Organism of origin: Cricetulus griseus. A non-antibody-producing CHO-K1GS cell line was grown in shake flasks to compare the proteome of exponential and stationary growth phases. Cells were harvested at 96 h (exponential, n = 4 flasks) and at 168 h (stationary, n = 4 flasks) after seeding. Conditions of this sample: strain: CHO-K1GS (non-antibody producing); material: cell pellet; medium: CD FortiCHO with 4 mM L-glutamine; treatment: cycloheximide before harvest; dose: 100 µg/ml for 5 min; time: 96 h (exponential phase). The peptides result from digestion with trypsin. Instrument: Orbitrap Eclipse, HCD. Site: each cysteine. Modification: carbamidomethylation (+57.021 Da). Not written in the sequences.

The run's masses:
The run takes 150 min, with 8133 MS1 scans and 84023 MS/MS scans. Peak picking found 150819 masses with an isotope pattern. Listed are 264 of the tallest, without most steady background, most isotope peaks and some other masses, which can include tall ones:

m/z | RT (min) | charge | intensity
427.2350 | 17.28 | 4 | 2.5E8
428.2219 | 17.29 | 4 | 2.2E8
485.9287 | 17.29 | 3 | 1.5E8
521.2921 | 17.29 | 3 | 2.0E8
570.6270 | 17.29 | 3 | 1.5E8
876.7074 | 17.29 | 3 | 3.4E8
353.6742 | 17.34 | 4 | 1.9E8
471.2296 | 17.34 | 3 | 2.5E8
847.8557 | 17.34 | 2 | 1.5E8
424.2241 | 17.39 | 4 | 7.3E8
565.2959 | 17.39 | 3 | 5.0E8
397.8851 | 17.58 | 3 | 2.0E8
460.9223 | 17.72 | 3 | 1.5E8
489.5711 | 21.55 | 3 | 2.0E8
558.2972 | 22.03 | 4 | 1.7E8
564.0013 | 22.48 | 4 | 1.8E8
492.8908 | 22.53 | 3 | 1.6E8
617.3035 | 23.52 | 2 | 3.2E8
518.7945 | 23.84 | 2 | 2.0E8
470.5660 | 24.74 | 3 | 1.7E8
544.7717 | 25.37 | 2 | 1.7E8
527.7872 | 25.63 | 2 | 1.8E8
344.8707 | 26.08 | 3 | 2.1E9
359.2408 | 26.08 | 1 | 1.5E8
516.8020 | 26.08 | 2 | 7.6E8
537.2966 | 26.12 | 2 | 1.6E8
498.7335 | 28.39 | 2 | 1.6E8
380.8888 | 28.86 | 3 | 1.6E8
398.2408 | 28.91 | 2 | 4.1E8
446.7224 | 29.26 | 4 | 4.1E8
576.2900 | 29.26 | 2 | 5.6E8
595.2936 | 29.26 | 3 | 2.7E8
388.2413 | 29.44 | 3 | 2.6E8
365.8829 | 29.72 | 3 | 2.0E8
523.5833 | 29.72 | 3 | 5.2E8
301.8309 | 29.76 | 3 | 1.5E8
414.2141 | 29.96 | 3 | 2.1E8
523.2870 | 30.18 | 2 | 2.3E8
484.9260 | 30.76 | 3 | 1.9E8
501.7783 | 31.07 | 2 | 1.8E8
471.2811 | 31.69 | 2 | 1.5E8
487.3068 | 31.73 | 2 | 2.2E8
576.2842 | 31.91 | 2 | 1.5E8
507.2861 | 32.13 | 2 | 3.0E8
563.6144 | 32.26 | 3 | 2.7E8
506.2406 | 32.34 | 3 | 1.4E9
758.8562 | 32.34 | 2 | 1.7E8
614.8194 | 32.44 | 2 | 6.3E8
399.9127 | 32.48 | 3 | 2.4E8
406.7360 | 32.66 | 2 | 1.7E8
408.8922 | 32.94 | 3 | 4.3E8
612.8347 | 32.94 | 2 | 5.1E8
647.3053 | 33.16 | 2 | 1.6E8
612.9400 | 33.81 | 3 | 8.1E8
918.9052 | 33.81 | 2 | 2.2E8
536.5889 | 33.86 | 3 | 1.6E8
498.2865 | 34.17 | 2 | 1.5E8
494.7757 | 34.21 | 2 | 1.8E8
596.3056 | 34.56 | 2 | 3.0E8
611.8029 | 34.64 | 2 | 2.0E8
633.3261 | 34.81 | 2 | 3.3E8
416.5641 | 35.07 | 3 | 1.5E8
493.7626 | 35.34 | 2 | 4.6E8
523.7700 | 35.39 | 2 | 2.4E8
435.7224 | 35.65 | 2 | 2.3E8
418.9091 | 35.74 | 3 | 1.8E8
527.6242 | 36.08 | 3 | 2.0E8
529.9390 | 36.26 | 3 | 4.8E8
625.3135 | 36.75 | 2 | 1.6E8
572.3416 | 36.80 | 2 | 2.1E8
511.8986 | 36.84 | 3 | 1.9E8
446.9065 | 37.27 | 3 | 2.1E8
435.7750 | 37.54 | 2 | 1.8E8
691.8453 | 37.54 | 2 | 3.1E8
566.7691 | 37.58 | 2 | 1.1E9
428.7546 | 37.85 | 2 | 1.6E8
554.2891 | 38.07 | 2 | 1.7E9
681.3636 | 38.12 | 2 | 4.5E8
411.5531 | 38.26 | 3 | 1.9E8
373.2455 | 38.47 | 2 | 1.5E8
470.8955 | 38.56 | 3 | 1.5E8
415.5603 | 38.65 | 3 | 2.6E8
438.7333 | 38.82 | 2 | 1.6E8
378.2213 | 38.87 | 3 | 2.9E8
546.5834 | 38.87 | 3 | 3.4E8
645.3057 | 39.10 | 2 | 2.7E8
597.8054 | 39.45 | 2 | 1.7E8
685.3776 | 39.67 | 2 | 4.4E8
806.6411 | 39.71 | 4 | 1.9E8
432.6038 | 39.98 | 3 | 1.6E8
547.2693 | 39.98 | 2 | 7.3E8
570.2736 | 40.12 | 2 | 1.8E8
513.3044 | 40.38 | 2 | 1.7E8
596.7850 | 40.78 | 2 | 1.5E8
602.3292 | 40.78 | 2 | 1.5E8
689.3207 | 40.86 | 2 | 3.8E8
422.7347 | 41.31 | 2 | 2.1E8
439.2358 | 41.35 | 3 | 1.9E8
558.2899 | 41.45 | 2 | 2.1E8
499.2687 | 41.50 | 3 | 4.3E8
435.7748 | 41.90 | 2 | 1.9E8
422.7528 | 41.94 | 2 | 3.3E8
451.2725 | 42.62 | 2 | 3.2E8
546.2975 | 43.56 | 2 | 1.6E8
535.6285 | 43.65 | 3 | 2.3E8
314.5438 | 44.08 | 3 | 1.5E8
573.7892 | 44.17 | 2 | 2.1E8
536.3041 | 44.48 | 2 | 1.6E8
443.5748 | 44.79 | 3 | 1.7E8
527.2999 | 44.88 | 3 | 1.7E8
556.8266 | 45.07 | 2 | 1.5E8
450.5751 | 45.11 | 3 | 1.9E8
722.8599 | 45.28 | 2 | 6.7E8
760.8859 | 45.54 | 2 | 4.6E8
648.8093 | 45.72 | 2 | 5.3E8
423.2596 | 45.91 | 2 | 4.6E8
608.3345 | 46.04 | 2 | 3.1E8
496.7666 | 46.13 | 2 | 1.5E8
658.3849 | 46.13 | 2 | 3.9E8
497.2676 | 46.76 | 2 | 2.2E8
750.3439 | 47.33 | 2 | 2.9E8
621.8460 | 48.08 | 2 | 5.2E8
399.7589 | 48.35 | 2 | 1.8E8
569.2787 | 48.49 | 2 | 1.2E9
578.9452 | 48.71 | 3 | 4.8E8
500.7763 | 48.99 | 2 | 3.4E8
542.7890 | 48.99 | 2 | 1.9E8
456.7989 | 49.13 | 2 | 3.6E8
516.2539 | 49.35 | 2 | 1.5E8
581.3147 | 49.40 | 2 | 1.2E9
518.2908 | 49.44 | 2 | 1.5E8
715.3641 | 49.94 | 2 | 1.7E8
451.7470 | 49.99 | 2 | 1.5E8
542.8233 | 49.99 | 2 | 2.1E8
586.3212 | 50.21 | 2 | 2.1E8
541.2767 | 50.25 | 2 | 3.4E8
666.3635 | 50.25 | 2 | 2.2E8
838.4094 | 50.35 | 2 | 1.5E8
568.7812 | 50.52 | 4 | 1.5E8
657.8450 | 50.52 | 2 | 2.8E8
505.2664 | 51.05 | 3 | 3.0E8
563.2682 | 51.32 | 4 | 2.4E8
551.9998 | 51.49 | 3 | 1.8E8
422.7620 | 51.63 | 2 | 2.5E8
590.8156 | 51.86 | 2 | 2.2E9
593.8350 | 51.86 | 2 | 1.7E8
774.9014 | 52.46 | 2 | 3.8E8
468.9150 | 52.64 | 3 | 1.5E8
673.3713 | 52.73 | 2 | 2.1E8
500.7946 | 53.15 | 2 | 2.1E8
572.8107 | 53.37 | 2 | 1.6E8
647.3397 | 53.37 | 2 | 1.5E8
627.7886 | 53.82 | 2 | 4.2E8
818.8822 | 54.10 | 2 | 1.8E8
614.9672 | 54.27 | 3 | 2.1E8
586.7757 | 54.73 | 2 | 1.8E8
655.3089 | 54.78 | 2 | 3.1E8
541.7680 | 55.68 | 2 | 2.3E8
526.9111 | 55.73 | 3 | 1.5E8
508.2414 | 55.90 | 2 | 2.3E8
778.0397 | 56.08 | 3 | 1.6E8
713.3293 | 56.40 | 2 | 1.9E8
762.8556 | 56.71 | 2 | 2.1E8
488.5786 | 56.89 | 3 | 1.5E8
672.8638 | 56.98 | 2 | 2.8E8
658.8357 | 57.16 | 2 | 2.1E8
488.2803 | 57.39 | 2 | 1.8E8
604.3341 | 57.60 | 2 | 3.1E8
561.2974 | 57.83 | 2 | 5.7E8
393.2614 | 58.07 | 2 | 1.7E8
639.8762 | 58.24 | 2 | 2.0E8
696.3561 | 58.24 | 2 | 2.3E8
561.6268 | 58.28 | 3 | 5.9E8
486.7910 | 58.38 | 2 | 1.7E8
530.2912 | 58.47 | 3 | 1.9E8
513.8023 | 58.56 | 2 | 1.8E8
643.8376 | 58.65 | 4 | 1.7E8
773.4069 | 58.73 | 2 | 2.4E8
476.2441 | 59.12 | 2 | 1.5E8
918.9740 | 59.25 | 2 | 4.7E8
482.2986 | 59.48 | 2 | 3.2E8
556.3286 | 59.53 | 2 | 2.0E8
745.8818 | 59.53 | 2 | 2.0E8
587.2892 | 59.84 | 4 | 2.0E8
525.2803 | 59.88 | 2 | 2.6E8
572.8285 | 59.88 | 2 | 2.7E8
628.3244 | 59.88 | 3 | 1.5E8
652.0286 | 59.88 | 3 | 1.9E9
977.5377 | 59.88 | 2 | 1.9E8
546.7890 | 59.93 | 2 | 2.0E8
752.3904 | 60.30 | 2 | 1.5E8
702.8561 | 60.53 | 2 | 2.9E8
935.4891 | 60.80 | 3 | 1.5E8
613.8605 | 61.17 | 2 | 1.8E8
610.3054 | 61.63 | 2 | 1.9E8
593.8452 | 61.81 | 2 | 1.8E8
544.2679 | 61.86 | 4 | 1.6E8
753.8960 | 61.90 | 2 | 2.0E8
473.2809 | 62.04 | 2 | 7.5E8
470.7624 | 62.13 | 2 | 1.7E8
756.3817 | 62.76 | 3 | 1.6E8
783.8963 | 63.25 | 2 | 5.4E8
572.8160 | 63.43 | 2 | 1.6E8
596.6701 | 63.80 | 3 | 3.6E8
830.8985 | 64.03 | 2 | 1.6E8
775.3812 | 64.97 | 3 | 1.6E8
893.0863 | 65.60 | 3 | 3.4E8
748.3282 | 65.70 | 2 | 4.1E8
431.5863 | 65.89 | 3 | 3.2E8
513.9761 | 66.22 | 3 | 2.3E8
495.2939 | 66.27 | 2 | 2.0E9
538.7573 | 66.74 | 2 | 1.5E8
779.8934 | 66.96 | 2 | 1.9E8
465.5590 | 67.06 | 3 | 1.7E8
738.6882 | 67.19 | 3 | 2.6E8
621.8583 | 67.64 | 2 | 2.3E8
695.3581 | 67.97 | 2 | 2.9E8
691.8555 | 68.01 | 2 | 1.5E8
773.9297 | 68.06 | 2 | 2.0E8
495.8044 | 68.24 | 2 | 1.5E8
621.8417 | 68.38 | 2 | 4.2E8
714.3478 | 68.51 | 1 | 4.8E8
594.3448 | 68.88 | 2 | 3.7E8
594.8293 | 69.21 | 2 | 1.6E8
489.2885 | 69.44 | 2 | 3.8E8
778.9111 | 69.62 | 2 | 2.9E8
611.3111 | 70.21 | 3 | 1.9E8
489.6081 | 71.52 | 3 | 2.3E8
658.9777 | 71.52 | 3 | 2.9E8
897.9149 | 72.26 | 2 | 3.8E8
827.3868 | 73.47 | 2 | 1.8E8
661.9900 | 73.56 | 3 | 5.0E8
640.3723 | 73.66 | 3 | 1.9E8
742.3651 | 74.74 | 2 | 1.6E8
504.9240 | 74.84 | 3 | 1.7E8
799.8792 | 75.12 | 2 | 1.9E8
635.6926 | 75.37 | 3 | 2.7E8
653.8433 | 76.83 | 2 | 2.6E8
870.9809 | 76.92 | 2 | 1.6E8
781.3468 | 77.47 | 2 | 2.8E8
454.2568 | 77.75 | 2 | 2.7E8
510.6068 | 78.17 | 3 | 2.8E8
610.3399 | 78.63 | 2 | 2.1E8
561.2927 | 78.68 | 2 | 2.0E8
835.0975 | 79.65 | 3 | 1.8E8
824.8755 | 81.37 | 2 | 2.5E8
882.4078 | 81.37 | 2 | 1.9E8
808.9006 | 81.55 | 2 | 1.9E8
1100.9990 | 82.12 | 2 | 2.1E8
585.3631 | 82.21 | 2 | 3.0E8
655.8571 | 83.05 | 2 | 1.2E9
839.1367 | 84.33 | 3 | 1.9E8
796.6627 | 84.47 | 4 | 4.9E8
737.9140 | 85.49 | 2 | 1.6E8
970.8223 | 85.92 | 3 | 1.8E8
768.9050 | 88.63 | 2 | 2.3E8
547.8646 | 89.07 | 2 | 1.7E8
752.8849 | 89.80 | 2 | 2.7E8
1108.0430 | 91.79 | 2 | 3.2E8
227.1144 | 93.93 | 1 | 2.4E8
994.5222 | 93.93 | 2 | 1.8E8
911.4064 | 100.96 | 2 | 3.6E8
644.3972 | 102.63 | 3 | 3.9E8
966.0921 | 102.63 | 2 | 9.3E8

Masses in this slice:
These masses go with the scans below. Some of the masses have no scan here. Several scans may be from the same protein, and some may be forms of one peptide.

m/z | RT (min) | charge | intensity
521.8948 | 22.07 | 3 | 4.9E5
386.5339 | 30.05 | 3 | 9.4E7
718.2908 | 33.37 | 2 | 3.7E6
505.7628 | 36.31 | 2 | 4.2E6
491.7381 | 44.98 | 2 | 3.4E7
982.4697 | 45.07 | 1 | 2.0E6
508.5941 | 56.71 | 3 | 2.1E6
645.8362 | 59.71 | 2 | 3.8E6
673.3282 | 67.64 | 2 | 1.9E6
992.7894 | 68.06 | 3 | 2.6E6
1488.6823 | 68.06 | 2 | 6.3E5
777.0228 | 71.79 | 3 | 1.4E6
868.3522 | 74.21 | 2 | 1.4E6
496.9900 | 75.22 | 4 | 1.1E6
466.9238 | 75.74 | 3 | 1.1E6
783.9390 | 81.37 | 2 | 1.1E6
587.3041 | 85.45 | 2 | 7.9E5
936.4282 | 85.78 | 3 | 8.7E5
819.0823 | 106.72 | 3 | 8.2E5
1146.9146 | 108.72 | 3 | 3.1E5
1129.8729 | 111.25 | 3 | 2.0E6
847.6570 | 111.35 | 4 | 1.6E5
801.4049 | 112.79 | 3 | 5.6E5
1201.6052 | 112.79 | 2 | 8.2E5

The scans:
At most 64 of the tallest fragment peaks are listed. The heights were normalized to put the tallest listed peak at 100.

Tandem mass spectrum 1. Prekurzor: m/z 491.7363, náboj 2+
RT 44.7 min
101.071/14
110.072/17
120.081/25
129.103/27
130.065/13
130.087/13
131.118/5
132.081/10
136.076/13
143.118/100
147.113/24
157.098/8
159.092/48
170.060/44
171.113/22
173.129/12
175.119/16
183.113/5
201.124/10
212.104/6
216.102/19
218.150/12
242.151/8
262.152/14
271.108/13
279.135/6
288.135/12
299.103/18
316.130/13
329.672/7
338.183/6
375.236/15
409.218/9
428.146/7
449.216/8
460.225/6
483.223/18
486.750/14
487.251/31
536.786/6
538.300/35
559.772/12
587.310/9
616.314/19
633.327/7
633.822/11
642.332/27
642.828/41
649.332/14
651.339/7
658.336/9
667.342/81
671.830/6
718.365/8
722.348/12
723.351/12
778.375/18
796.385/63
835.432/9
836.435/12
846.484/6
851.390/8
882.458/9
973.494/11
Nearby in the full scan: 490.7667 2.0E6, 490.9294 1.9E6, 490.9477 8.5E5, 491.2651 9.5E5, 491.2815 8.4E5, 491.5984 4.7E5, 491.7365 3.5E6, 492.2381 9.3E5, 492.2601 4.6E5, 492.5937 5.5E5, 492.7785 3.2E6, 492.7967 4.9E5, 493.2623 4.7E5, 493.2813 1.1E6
Assigned peaks:
667.34	y5
796.39	y6
159.09	Imm-W
538.30	y4
483.22	precursor-NH3 2+
778.38	y6-H2O
175.12	y1
375.24	y3
262.15	y2
649.33	y5-H2O
316.13	b2
136.08	Imm-Y
288.14	a2
Ranking:
* WEEYISR: 0.99

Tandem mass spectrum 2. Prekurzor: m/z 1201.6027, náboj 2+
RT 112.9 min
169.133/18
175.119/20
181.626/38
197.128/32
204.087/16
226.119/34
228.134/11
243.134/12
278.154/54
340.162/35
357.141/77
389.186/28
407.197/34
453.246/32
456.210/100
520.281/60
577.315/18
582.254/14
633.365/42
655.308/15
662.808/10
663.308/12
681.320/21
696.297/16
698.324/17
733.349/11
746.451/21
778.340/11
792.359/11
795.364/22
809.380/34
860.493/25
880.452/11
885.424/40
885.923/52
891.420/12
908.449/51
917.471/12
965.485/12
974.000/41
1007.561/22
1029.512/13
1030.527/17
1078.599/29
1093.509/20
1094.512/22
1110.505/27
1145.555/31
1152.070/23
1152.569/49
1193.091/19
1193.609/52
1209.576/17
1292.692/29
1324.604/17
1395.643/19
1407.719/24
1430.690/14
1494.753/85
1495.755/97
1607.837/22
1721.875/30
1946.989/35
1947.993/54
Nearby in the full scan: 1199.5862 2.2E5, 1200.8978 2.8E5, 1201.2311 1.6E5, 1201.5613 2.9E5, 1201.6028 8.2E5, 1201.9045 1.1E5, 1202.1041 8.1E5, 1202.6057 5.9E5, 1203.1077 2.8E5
Assigned peaks:
456.21	b5
1495.76	y13 13C
1494.75	y13
357.14	int(PSGD)
520.28	y4
1947.99	y17 13C
278.15	y2
908.45	b9
1152.57	y21 2+ 13C
633.37	y5
974.00	y17 2+
340.16	int(PQN)
1946.99	y17
407.20	y3
226.12	int(PQ)
197.13	b2
453.25	int(PQNI)
1721.88	y15
1292.69	y11
1078.60	y9
389.19	y3-H2O
1110.51	b11
860.49	y7
1407.72	y12
1152.07	y21 2+
1007.56	y8
1607.84	y14
795.36	b8
746.45	y6
681.32	b7
1395.64	b14
1193.09	precursor-NH3 2+
169.13	a2
1209.58	b12
1324.60	b13
655.31	int(PQNISD)
582.25	int(PSGDPQ)
965.49	y17-NH3 2+
243.13	int(LE)
891.42	b9-NH3
663.31	b7-H2O
880.45	a9
228.13	int(NI)
778.34	b8-NH3
Ranking:
* VPSGDPQNISDVDAFNLLLEMK: 0.99

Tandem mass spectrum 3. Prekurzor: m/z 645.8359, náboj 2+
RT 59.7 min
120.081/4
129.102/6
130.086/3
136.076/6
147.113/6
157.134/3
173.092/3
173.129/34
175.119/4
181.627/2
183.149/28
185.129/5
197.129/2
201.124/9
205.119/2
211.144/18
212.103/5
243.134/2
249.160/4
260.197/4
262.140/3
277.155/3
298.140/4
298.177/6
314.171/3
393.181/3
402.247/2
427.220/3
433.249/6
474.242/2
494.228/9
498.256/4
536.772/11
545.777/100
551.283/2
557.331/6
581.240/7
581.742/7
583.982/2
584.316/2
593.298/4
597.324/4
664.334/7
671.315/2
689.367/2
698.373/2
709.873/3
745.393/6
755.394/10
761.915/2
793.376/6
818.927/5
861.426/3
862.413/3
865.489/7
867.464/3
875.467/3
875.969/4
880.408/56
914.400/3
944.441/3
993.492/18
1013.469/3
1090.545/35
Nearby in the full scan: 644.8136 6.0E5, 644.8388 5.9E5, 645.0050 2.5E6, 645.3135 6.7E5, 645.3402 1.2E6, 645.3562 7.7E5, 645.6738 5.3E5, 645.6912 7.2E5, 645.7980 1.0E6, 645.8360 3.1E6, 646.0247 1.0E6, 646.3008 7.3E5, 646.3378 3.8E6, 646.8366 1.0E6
Assigned peaks:
545.78	y10 2+
880.41	y8
1090.55	y10
173.13	a2
183.15	int(IP-CO)
211.14	int(IP)
993.49	y9
536.77	y10-H2O 2+
201.12	b2
494.23	y4
664.33	y6
793.38	y7
147.11	y1
129.10	y1-H2O
298.18	b3
593.30	y5
597.32	int(PLSEAV)
498.26	int(PLSEA)
262.14	y2
393.18	y3
427.22	int(PLSE)
130.09	y1-NH3
698.37	b7
Ranking:
* SIPLSEAVTMDK: 0.99

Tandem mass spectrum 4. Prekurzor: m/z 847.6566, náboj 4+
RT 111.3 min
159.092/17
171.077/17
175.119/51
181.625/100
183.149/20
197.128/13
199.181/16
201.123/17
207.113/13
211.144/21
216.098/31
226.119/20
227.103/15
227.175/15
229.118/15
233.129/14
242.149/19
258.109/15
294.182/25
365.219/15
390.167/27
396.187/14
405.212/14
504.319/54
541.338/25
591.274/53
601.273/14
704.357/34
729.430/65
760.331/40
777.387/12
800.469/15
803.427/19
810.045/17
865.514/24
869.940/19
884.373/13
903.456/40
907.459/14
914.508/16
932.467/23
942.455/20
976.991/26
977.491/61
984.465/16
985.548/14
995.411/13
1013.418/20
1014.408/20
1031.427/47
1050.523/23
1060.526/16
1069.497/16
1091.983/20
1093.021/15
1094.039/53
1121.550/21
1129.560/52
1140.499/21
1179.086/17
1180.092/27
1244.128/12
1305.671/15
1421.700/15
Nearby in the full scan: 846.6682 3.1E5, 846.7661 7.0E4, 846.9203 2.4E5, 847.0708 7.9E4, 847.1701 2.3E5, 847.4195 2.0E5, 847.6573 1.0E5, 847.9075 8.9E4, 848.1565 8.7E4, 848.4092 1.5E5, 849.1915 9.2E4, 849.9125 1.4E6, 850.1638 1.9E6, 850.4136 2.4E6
Assigned peaks:
729.43	y6
504.32	y4
1094.04	y18 2+
1129.56	y19 2+
1031.43	b11
903.46	y15 2+
704.36	y12-NH3 2+
216.10	b2
976.99	y16 2+
294.18	y2
1050.52	y17 2+
1014.41	b11-NH3
1013.42	b11-H2O
1179.09	y20 2+
914.51	y8
800.47	y7
365.22	y6 2+
258.11	int(DAA)
985.55	y9
884.37	b10-H2O
Ranking:
* NTGSTSPDAAEVASFFPFHEYFANAPQPIFK: 0.90
Likely also present: GVLQQLQQQSQELQEVLGETER, 3+, precursor 847.44. Ions: y1 175.12, y3 405.21, y5 591.27, y7 803.43, y8 932.47, y9 1060.53

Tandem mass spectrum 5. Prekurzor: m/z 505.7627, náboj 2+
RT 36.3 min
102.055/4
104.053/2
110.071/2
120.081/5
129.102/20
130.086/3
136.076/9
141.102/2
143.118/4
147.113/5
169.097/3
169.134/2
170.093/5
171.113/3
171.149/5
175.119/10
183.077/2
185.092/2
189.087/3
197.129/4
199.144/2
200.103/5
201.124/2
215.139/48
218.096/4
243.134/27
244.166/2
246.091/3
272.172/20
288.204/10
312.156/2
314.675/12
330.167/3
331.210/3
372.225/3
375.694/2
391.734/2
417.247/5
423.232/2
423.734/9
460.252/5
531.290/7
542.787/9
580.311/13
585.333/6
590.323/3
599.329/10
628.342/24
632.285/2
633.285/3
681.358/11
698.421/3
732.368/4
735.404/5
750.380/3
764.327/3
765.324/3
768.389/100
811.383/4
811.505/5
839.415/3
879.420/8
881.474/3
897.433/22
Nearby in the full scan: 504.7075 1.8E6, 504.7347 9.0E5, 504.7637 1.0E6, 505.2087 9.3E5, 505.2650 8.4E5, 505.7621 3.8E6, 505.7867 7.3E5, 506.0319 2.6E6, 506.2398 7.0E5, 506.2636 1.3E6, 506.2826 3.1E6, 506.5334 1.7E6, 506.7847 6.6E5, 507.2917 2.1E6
Assigned peaks:
768.39	y6
215.14	a2
243.13	b2
897.43	y7
580.31	y4
681.36	y5
288.20	y2
175.12	y1
136.08	Imm-Y
879.42	y7-H2O
417.25	y3
102.06	Imm-E
750.38	y6-H2O
330.17	b3
312.16	b3-H2O
375.69	y6-H2O 2+
Ranking:
* LESTYEIR: 0.99
Likely also present: TSKPTKPAASDLPVPAEGVR, 4+, precursor 506.03. Ions: b2 189.09, y3 331.21, y4 460.25, y5 531.29, y6 628.34

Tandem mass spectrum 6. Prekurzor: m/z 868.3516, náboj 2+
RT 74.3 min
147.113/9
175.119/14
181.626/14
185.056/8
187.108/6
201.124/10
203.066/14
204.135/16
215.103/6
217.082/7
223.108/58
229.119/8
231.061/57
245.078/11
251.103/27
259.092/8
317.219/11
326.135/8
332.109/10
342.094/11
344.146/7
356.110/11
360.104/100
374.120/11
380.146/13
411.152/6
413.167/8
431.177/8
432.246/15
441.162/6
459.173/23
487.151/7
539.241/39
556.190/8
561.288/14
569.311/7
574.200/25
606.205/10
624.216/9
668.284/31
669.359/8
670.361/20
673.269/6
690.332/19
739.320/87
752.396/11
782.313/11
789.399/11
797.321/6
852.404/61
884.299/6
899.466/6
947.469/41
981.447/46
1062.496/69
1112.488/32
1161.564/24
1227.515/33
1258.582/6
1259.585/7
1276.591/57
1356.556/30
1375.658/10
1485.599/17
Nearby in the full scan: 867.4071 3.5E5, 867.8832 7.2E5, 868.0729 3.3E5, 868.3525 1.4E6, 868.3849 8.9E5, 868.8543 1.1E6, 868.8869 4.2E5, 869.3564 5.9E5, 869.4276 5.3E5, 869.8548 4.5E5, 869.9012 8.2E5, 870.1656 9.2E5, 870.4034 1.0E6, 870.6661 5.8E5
Assigned peaks:
739.32	y6
852.40	y7
223.11	a2
981.45	y8
539.24	y4
1227.52	y10
1112.49	y9
668.28	y5
1356.56	y11
251.10	b2
1485.60	y12
175.12	y1
380.15	b3
374.12	int(EED)
356.11	int(EED-H2O)
606.21	b5-H2O
624.22	b5
884.30	b7
Ranking:
* SYEEDMEIAEGCFR: 0.99

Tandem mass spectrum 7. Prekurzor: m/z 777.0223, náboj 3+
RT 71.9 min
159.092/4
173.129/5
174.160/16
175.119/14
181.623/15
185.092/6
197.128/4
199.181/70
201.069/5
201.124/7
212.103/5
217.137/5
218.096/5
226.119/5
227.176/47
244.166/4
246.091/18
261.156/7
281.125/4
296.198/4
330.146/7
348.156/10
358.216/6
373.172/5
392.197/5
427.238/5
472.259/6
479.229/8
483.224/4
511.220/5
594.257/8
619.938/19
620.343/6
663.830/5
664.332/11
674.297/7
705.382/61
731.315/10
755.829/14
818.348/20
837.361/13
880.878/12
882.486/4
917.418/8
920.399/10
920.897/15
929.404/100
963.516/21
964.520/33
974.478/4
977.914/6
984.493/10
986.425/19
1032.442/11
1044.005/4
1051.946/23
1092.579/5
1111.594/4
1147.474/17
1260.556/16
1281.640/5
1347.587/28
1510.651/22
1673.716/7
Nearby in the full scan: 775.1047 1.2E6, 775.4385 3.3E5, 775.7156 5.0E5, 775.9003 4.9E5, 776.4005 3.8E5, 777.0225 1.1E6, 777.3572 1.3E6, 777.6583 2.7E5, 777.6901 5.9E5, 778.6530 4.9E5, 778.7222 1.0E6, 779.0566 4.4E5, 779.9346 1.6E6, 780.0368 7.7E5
Assigned peaks:
929.40	y16 2+
199.18	a2
227.18	b2
1347.59	y12
1051.95	y18 2+
1510.65	y13
818.35	y7
986.43	y17 2+
246.09	int(MN)
1147.47	y10
1260.56	y11
920.90	y16-NH3 2+
755.83	y13 2+
837.36	y14 2+
880.88	y15 2+
1032.44	y9
920.40	y16-H2O 2+
348.16	int(PSY)
731.32	y6
917.42	y8
594.26	y5
479.23	y4
1673.72	y14
674.30	y12 2+
261.16	y2
201.12	int(SL)
330.15	int(PSY-H2O)
977.91	y17-NH3 2+
185.09	int(PS)
472.26	b4
358.22	b3
218.10	int(MN-CO)
511.22	int(PSYY)
392.20	y3
173.13	int(SL-CO)
212.10	int(NP)
Ranking:
* LIMNPSYYSLDDVSHDSMNK: 0.99

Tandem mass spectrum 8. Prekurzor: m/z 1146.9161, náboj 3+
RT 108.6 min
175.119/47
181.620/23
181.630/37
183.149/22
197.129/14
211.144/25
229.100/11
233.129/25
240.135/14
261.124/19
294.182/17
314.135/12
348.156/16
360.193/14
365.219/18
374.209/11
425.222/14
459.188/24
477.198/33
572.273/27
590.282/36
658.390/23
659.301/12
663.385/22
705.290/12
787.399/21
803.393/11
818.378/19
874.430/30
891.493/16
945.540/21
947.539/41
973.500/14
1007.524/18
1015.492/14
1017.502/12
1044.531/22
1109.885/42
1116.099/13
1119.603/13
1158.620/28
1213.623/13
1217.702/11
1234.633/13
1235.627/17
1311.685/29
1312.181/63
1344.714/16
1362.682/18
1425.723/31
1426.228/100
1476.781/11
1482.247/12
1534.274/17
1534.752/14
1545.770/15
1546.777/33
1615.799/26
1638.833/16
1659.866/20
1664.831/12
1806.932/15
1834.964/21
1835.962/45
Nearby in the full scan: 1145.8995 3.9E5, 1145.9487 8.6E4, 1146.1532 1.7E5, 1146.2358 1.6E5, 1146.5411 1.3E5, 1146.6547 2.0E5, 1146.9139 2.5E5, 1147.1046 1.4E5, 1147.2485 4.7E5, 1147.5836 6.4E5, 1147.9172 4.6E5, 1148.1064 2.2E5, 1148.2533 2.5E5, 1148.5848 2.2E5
Assigned peaks:
1835.96	y16 13C
590.28	b5
477.20	int(PYSE)
572.27	b5-H2O
211.14	b2
663.39	y6
183.15	a2
1834.96	y16
818.38	b7
365.22	y3
1362.68	y12
294.18	y2
1235.63	y11 13C
1638.83	y14
891.49	y8
348.16	int(PYS)
360.19	int(PVY)
425.22	int(PMPV)
1234.63	y11
1119.60	y10
659.30	int(PVGFEE)
705.29	int(PYSEPM)
314.14	int(SEP)
374.21	b3
Ranking:
* IPYSEPMPVGFEEKPVYIQDLDEVGQLAFK: 0.90

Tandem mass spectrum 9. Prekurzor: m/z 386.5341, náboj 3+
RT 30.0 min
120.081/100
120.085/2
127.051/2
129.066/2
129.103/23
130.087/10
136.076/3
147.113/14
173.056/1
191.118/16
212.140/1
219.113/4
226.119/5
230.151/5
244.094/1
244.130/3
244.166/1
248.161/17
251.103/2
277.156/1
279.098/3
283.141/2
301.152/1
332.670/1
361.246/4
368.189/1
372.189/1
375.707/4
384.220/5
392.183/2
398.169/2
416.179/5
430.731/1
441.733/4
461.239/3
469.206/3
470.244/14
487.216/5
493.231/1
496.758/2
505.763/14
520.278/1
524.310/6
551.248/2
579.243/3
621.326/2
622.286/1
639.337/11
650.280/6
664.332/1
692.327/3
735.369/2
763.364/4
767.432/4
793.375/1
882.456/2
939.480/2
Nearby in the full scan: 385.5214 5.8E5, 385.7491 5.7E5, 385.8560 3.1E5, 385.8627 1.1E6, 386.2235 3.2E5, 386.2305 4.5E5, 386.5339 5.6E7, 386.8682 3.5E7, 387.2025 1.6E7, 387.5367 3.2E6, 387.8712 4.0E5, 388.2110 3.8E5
Assigned peaks:
120.08	Imm-F
129.10	y1-H2O
248.16	y2
191.12	a2
505.76	y9 2+
470.24	y8 2+
147.11	y1
639.34	y5
130.09	y1-NH3
524.31	y4
384.22	y6 2+
230.15	y2-H2O
416.18	int(GDKD)
767.43	y6
441.73	y7 2+
361.25	y3
219.11	b2
375.71	y6-NH3 2+
279.10	int(DY)
136.08	Imm-Y
244.13	int(DK)
461.24	y8-H2O 2+
392.18	int(DYL)
129.07	int(AG)
251.10	int(DY-CO)
496.76	y9-H2O 2+
621.33	y5-H2O
882.46	y7
939.48	y8
372.19	int(AGDK)
301.15	int(GDK)
520.28	int(KDYL)
493.23	int(DYLT)
244.09	int(AGD)
173.06	int(GD)
277.16	int(YL)
Ranking:
* FAGDKDYLTK: 0.99

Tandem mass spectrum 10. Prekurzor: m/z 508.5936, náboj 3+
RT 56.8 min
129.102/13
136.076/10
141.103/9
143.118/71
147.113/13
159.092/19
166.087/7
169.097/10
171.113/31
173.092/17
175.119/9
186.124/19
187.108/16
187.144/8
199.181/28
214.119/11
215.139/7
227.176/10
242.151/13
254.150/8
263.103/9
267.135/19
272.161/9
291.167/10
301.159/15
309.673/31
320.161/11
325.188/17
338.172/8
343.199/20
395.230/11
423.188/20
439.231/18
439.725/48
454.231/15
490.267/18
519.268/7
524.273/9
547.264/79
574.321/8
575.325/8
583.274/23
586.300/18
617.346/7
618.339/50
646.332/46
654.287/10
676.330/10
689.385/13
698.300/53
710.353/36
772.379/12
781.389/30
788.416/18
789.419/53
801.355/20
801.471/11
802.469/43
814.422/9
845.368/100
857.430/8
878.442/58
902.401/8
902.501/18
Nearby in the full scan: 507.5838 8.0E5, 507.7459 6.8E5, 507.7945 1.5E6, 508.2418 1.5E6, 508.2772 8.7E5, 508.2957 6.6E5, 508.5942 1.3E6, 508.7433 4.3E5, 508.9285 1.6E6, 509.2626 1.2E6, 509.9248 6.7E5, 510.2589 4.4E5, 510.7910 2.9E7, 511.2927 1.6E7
Assigned peaks:
547.26	b4
878.44	y7
618.34	a5
439.73	y7 2+
646.33	b5
710.35	y5
781.39	y6
159.09	Imm-W
129.10	y1-H2O
147.11	y1
395.23	y3
524.27	y4
814.42	b7
519.27	a4
Ranking:
* FRENVPAWETFK: 0.99

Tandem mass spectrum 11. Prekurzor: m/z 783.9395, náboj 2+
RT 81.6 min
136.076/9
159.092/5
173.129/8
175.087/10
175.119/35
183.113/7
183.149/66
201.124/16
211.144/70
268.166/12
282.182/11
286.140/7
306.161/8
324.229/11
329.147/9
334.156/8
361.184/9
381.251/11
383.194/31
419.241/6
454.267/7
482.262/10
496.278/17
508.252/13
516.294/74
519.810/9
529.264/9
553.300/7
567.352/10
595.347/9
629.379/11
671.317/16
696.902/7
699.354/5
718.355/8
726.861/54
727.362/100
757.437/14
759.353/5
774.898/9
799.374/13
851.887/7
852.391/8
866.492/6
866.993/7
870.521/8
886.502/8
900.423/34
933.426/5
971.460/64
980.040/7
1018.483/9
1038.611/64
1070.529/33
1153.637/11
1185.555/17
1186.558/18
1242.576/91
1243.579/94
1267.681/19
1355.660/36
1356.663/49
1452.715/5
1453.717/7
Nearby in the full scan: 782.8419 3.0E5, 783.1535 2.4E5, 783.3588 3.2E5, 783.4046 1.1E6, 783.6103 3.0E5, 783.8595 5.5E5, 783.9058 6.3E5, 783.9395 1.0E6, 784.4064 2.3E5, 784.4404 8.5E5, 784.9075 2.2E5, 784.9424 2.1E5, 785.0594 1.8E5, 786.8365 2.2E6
Assigned peaks:
516.29	y4
1038.61	y9
175.12	y1
1267.68	y11
201.12	b2
757.44	y6
629.38	y5
1153.64	y10
282.18	b3-H2O
329.15	int(VND)
529.26	b5
519.81	y9 2+
870.52	y7
173.13	a2
183.11	b2-H2O
419.24	y3
Ranking:
* VTVNDPALQIPPFR: 0.99
Likely also present: LPIGDVATQYFADR, 2+, precursor 783.40. Ions: b2 211.14, b3 324.23, y3 361.18, b4 381.25, b5 496.28, y4 508.25, b6 595.35, y5 671.32, y6 799.37, y7 900.42, y8 971.46, y9 1070.53, y10 1185.56, y11 1242.58, y12 1355.66, y13 1452.72

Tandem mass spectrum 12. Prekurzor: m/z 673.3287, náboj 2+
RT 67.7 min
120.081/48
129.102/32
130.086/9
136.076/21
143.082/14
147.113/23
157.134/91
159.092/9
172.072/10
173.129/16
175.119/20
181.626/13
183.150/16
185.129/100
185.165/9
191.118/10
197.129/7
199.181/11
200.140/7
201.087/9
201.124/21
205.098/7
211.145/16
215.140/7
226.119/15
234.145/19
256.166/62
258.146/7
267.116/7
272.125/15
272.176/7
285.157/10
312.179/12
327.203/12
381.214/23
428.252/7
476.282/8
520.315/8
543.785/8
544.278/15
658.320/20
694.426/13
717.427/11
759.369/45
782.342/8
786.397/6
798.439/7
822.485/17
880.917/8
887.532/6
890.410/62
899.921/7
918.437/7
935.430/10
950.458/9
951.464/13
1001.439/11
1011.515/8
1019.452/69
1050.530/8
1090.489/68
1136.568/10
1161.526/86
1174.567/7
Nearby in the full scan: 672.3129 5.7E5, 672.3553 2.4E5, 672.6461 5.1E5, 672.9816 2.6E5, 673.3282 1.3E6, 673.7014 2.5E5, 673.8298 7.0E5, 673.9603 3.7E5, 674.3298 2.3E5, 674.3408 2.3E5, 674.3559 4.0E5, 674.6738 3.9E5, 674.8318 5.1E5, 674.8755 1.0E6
Assigned peaks:
185.13	b2
157.13	a2
1161.53	y10
1019.45	y8
1090.49	y9
890.41	y7
256.17	b3
120.08	Imm-F
759.37	y6
129.10	y1-H2O
147.11	y1
381.21	y3
136.08	Imm-Y
658.32	y5
234.15	y2
272.13	int(AAE)
544.28	y4
143.08	int(AA)
327.20	b4
1001.44	y8-H2O
130.09	y1-NH3
201.09	int(AE)
Ranking:
* ALAAEMTNYFSK: 0.99
Likely also present: VIRPLDQPSSFDAAPYIK, 3+, precursor 673.03. Ions: y4 520.32, b6 694.43, b7 822.49, y9 1011.52

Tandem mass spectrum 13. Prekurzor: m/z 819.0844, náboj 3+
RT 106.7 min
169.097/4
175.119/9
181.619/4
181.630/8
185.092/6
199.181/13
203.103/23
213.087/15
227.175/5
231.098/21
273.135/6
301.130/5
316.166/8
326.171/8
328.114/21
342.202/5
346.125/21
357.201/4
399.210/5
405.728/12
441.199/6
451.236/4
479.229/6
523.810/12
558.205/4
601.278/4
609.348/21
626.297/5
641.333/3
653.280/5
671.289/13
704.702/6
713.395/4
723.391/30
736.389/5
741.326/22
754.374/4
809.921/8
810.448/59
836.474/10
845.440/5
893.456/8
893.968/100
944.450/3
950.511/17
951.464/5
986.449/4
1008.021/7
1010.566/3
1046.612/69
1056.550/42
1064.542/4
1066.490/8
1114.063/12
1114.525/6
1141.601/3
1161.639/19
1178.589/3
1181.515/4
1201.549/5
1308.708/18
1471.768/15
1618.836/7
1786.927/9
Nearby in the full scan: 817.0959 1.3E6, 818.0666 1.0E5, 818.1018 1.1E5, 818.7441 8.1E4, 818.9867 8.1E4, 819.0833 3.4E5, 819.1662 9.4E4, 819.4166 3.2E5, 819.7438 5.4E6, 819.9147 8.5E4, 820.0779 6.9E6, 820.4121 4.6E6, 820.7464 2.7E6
Assigned peaks:
810.45	y8
405.73	y8 2+
175.12	y1
273.14	a2
1201.55	b10
301.13	b2
713.40	y7
357.20	y7 2+
1010.57	y10
1141.60	y11
944.45	b8
Ranking:
* NWSTDLNIQEIMTVPPPSISGR: 0.90
Likely also present: TEDPDLPAFYFDPLINPISHR, 3+, precursor 819.74. Ions: b2 231.10, b3 346.13, y3 399.21, b5 558.21, y5 609.35, b6 671.29, y6 723.39, y7 836.47, b9 986.45, y9 1046.61, y10 1161.64, y11 1308.71, y12 1471.77, y13 1618.84, y15 1786.93

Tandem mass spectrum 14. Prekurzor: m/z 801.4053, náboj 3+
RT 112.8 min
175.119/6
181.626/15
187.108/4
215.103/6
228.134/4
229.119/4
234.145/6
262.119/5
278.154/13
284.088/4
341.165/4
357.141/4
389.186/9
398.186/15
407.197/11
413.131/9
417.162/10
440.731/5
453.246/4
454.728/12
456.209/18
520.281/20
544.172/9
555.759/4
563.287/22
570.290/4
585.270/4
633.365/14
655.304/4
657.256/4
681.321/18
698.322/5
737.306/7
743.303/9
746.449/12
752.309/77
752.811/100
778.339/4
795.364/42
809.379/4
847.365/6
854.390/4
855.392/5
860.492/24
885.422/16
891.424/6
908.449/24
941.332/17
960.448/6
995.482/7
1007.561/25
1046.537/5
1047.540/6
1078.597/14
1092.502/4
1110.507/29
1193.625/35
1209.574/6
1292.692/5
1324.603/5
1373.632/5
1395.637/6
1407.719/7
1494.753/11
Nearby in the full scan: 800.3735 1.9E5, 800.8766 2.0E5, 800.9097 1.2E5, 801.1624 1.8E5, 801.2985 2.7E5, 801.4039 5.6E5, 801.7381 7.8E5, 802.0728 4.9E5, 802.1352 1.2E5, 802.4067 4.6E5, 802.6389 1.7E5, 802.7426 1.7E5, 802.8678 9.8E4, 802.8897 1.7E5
Same neutral mass as scan 2, at another charge and at about the same time. Shared peaks include that scan's y5, y6, y7, y8, y9, y11, y12 and y13.
Assigned peaks:
795.36	b8
1193.63	y10
1110.51	b11
1007.56	y8
908.45	b9
860.49	y7
520.28	y4
681.32	b7
456.21	b5
1078.60	y9
633.37	y5
278.15	y2
746.45	y6
1494.75	y13
407.20	y3
417.16	int(SDVD)
389.19	y3-H2O
995.48	b10
1407.72	y12
215.10	int(DV)
1395.64	b14
1209.57	b12
891.42	b9-NH3
1292.69	y11
1324.60	b13
262.12	int(FN)
357.14	int(PSGD)
778.34	b8-NH3
228.13	int(NI)
655.30	int(PQNISD)
453.25	int(PQNI)
187.11	int(DV-CO)
1092.50	b11-H2O
Ranking:
* VPSGDPQNISDVDAFNLLLEMK: 0.65
* PVSGDPQNISDVDAFNLLLEMK: 0.35
Two adjacent residues could be the other way round.

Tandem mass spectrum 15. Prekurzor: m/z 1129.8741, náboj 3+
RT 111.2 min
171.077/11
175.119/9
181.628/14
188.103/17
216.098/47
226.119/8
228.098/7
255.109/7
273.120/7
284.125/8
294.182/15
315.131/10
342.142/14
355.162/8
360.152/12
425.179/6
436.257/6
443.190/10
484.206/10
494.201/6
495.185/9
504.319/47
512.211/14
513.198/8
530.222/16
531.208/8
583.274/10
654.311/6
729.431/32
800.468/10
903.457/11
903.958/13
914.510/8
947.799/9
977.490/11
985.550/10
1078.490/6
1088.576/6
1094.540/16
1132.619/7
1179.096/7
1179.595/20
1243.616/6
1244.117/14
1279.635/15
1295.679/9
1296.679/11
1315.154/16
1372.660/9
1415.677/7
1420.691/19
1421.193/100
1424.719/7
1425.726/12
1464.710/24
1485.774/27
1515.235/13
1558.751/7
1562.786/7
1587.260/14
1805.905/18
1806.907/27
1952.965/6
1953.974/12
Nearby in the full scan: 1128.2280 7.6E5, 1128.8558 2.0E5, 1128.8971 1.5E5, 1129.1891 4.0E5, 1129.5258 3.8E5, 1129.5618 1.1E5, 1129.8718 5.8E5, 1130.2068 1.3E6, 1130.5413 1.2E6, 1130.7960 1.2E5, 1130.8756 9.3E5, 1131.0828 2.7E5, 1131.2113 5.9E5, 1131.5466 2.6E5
Same neutral mass as scan 4, at another charge and at about the same time. Shared peaks include scan 4's y2, y4, y6, y7, y8, y9, y15 2+ and y20 2+.
Assigned peaks:
504.32	y4
216.10	b2
729.43	y6
1806.91	y15 13C
1420.69	y25 2+
1805.91	y15
188.10	a2
530.22	b6-H2O
294.18	y2
1244.12	y21 2+ 13C
342.14	b4-H2O
903.96	y15 2+ 13C
360.15	b4
1953.97	y16 13C
1425.73	y12 13C
1296.68	y11 13C
903.46	y15 2+
800.47	y7
583.27	int(PDAAEV)
484.21	int(PDAAE)
985.55	y9
443.19	b5-H2O
1295.68	y11
914.51	y8
531.21	b6-NH3
284.13	int(PDA)
355.16	int(PDAA)
255.11	b3-H2O
1424.72	y12
273.12	b3
1132.62	y10
1179.10	y20 2+
1243.62	y21 2+
1952.97	y16
436.26	int(PQPI)
Ranking:
* NTGSTSPDAAEVASFFPFHEYFANAPQPIFK: 0.99

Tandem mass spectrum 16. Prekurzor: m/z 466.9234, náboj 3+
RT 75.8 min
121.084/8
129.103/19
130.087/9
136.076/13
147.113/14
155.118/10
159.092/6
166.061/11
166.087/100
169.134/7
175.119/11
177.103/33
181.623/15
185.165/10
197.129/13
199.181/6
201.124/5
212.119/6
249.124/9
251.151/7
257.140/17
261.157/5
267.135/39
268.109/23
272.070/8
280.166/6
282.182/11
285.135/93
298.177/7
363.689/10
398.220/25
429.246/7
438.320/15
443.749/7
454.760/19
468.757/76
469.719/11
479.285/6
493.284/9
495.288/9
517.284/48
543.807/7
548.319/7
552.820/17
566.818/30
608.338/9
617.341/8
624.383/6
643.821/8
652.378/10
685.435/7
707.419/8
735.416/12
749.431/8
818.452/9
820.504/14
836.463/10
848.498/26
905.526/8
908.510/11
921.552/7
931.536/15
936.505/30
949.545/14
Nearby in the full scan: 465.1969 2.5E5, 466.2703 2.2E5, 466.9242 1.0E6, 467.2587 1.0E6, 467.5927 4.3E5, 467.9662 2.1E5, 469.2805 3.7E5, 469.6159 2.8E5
Assigned peaks:
166.09	y1
285.14	b2
468.76	b8 2+
517.28	b9 2+
267.14	y2
566.82	b10 2+
936.51	b8
398.22	b3
257.14	a2
197.13	int(PV)
908.51	a8
363.69	b6 2+
249.12	y2-H2O
608.34	b11-H2O 2+
617.34	b11 2+
169.13	int(PV-CO)
251.15	int(HL)
298.18	int(PVT)
280.17	int(PVT-H2O)
201.12	int(VT)
Ranking:
* FHLGDRPIPVTF: 0.99

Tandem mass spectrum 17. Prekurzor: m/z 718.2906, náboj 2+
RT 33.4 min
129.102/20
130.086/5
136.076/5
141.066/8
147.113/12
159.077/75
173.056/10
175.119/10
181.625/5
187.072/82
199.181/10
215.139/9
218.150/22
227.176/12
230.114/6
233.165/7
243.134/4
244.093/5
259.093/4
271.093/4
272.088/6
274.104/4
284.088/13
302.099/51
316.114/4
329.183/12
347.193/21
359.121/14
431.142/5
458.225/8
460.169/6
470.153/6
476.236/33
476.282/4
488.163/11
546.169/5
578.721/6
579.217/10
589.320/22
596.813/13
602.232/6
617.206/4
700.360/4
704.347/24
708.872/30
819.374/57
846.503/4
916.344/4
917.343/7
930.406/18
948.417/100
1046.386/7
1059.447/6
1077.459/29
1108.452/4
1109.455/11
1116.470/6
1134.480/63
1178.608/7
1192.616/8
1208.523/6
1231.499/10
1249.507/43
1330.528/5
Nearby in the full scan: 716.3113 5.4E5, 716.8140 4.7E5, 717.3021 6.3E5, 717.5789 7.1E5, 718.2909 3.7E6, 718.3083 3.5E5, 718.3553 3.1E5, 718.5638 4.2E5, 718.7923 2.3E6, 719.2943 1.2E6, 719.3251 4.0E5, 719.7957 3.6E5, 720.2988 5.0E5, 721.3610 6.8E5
Assigned peaks:
948.42	y8
187.07	b2
159.08	a2
1134.48	y10
819.37	y7
302.10	b3
1249.51	y11
476.24	y4
1077.46	y9
704.35	y6
218.15	y2
589.32	y5
347.19	y3
129.10	y1-H2O
930.41	y8-H2O
359.12	b4
284.09	b3-H2O
329.18	y3-H2O
147.11	y1
488.16	b5
173.06	int(DG)
1231.50	y11-H2O
215.14	int(IE-CO)
458.23	y4-H2O
1116.47	y10-H2O
470.15	b5-H2O
460.17	a5
1059.45	y9-H2O
431.14	int(DGEE)
130.09	y1-NH3
244.09	int(ADG)
617.21	b6
259.09	int(EE)
316.11	int(GEE)
274.10	a3
243.13	int(IE)
Ranking:
* DADGEEDDIEEAK: 0.99

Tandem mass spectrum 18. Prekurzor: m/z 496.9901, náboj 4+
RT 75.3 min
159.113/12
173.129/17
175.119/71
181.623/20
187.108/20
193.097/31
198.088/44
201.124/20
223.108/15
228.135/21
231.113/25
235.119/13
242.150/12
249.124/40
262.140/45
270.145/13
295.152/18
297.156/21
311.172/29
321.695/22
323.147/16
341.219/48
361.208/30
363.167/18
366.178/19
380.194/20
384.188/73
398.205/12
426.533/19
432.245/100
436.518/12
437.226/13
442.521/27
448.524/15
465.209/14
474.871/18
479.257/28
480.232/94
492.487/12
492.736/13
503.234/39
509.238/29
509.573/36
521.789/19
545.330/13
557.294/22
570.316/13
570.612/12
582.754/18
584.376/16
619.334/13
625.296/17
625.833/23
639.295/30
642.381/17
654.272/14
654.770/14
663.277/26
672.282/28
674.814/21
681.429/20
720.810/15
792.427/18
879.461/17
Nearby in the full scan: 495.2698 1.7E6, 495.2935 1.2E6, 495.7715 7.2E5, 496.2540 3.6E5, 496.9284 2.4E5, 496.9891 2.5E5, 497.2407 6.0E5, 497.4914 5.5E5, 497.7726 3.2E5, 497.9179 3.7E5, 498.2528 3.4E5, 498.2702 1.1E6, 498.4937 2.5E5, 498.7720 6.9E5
Assigned peaks:
432.25	y4
262.14	y2
249.12	a2
361.21	y3
672.28	b11 2+
663.28	b11-H2O 2+
321.70	y6 2+
642.38	y6
720.81	b12 2+
545.33	y5
492.74	precursor-NH3 4+
492.49	precursor-H2O 4+
Ranking:
* EFPGFLENQKDPLAVDK with a calcium ion in place of two protons (+37.947 Da) (unlocalised): 0.40

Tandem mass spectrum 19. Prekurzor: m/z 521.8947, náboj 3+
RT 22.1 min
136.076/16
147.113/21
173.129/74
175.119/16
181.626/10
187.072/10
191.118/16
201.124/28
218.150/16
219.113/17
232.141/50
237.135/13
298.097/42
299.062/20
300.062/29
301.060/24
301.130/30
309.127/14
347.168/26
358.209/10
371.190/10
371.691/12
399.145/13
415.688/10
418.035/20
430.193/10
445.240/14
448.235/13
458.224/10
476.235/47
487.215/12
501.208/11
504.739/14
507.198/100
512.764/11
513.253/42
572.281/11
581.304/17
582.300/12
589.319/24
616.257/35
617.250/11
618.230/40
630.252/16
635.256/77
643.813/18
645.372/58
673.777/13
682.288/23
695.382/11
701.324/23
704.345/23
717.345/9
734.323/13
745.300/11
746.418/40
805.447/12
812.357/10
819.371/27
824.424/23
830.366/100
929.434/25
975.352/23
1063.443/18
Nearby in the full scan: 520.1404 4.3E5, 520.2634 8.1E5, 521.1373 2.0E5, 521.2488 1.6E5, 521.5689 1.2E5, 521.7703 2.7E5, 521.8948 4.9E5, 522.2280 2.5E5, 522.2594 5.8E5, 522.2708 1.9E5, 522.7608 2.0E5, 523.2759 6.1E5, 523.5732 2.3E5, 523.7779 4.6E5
Compared with scan 17, this peptide measures about 128.10 Da heavier. Shared peaks include scan 17's y1, y2, y4, y5, y6 and y7. Moved by the same mass: that scan's b3 to 430.19 (b4 here), b4 to 487.22 (b5 here), b5 to 616.26 (b6 here), b6 to 745.30 (b7 here).
Assigned peaks:
476.24	y4
616.26	b6
201.12	y2-NH3
819.37	y7
589.32	y5
975.35	b9
704.35	y6
147.11	y1
218.15	y2
487.22	b5
745.30	b7
430.19	b4
458.22	y4-H2O
Ranking:
* KDADGEEDDIEEAK: 0.99
Likely also present: TVYHAEEVQCDGR, 3+, precursor 521.90. Ions: y1 175.12, y2 232.14, y3 347.17, y4 507.20, b5 572.28, y5 635.26, b6 701.32, y6 734.32, b7 830.37, b8 929.43, y9 1063.44

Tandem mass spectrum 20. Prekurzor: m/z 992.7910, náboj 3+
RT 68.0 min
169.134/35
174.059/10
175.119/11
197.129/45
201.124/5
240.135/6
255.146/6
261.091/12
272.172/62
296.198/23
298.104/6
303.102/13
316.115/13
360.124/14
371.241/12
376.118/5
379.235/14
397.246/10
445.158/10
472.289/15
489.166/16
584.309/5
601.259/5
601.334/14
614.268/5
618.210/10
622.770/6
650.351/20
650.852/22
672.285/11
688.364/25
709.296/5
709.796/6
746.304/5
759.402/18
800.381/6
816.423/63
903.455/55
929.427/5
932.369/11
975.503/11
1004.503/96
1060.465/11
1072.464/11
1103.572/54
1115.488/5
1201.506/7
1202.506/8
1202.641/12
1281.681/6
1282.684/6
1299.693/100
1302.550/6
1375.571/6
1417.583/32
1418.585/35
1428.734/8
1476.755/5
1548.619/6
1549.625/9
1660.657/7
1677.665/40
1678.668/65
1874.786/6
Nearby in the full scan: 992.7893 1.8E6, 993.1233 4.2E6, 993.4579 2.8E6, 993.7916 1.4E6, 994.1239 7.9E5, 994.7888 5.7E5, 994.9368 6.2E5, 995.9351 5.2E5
Assigned peaks:
1299.69	y13
1004.50	y10
1678.67	b14 13C
816.42	y8
272.17	y2
903.46	y9
1103.57	y11
197.13	int(PV)
1677.67	b14
169.13	int(PV-CO)
1418.59	b12 13C
1417.58	b12
688.36	y6
296.20	int(PVV)
650.85	y13 2+ 13C
650.35	y13 2+
759.40	y7
489.17	b4
472.29	y4
601.33	y5
360.12	b3
316.12	int(EGE)
303.10	b2
371.24	y3
261.09	int(ME)
1202.64	y12
175.12	y1
672.29	int(PTQETD)
1072.46	b9
174.06	b1
397.25	int(PVVT)
618.21	b5
445.16	int(EGEE)
1549.63	b13 13C
1428.73	y14
1202.51	b10 13C
1201.51	b10
1302.55	b11
709.80	b12 2+ 13C
1282.68	y13-H2O 13C
255.15	y2-NH3
298.10	int(EGE-H2O)
1281.68	y13-H2O
1548.62	b13
709.30	b12 2+
584.31	y5-NH3
376.12	int(DME)
746.30	b6
601.26	b10 2+
201.12	int(VT)
Ranking:
* [Acetyl]-MEGEEKPTQETDMEPVVTSGASETVPR: 0.99

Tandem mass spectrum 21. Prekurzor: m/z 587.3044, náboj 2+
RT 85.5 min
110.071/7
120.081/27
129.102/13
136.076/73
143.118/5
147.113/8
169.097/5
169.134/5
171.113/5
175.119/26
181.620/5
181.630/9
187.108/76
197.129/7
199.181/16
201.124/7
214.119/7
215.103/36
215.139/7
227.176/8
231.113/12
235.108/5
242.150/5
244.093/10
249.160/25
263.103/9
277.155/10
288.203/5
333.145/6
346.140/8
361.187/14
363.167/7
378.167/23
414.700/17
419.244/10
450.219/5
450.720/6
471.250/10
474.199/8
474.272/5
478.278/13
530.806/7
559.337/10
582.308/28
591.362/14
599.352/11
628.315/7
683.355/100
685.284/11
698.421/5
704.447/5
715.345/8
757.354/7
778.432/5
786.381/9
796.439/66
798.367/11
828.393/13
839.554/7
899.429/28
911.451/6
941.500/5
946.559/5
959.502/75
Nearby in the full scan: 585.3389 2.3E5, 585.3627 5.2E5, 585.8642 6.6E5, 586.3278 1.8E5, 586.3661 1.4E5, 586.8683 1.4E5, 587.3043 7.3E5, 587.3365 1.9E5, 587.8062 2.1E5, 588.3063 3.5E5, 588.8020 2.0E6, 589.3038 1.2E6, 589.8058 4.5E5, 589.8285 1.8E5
Assigned peaks:
683.36	y5
187.11	a2
959.50	y7
136.08	Imm-Y
796.44	y6
215.10	b2
582.31	y4
175.12	y1
249.16	int(YL-CO)
378.17	b3
419.24	y3
277.16	int(YL)
471.25	y7-H2O 2+
215.14	int(LT)
197.13	int(LT-H2O)
288.20	y2
778.43	y6-H2O
941.50	y7-H2O
Ranking:
* DVYLTYMLR: 0.99

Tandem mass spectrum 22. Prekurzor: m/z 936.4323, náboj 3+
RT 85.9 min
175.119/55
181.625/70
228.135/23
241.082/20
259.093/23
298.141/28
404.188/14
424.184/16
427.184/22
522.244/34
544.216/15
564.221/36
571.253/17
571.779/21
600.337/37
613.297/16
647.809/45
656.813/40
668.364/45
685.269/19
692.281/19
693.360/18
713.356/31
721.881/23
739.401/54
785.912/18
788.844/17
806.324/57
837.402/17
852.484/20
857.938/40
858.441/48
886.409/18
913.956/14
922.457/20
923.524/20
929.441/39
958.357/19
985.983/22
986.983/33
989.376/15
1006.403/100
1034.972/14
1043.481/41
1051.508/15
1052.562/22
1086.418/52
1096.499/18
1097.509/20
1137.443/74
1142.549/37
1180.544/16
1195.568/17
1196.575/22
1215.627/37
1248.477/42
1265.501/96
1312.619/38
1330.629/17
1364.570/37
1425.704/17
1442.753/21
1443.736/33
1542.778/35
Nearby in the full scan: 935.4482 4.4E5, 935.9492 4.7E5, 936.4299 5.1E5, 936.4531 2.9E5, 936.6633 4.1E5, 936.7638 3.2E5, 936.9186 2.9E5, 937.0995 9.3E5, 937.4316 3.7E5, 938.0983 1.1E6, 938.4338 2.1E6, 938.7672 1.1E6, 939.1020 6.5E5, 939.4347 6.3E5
Assigned peaks:
1006.40	y8
1265.50	y10
1137.44	y9
806.32	y6
175.12	y1
1248.48	y10-NH3
1043.48	b9
656.81	b12-H2O 2+
1312.62	b12-H2O
1364.57	y11
1142.55	b10
564.22	y4
1542.78	b14
522.24	b9 2+
713.36	b13-H2O 2+
228.14	int(VQ)
571.78	b10 2+
692.28	y5
1330.63	b12
1425.70	b13-H2O
613.30	b11-H2O 2+
989.38	y8-NH3
404.19	y3
Ranking:
* IISHFSQDDVTSLVQMAENQCNDR: 0.99

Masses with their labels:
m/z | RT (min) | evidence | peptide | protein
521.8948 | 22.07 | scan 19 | KDADGEEDDIEEAK | Aqr
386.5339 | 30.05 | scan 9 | FAGDKDYLTK | Protein S100-A10 (A0A061IKI0)
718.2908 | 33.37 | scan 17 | DADGEEDDIEEAK | Aqr
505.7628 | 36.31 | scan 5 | LESTYEIR | Aqr
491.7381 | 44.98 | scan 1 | WEEYISR | Aqr
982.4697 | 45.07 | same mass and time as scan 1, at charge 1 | WEEYISR | Aqr
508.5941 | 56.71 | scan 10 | FRENVPAWETFK | Aqr
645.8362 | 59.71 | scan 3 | SIPLSEAVTMDK | Aqr
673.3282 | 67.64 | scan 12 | ALAAEMTNYFSK | Ascc3
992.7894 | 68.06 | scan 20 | [Acetyl]-MEGEEKPTQETDMEPVVTSGASETVPR | Trabd
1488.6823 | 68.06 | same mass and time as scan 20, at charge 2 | [Acetyl]-MEGEEKPTQETDMEPVVTSGASETVPR | Trabd
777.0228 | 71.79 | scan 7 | LIMNPSYYSLDDVSHDSMNK | Ascc3
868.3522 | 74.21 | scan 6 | SYEEDMEIAEGCFR | Aqr
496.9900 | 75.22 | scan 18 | EFPGFLENQKDPLAVDK and a calcium ion in place of two protons (+37.947 Da), position not fixed by the fragments (only a guess) | Protein S100-A10 (A0A061IKI0), if the peptide is right
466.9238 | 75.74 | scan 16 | FHLGDRPIPVTF | Trabd
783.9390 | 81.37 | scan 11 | VTVNDPALQIPPFR | Aqr
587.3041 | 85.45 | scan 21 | DVYLTYMLR | Trabd
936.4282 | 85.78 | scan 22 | IISHFSQDDVTSLVQMAENQCNDR | Ascc3
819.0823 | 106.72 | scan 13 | NWSTDLNIQEIMTVPPPSISGR | Trabd
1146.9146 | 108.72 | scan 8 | IPYSEPMPVGFEEKPVYIQDLDEVGQLAFK | Ascc3
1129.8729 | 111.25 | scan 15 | NTGSTSPDAAEVASFFPFHEYFANAPQPIFK | Aqr
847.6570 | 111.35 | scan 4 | NTGSTSPDAAEVASFFPFHEYFANAPQPIFK | Aqr
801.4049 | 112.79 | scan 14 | VPSGDPQNISDVDAFNLLLEMK (uncertain) | Trabd, if the peptide is right
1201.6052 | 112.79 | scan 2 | VPSGDPQNISDVDAFNLLLEMK | Trabd

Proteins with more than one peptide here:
- Scans 1, 3, 4, 5, 6, 10, 11, 15, 17 and 19: 9 peptides of RNA helicase aquarius (Aqr, A0A8C2MRH8). These scans cover residues 102-113, 235-246, 475-482, 735-748, 762-775, 944-950, 953-983 and 986-999 of its 1484 residues.
- Scans 2, 13, 16, 20 and 21: 5 peptides of TraB domain containing (Trabd, G3I2V0). These scans cover residues 1-49, 185-196, 259-267 and 306-327 of its 376 residues. Scan 14 may belong here too.
- Scans 7, 8, 12 and 22: 4 peptides of Activating signal cointegrator 1 complex subunit 3 (Ascc3, A0A8C2LCW6). These scans cover residues 137-160, 483-512, 581-592 and 1803-1822 of its 2241 residues.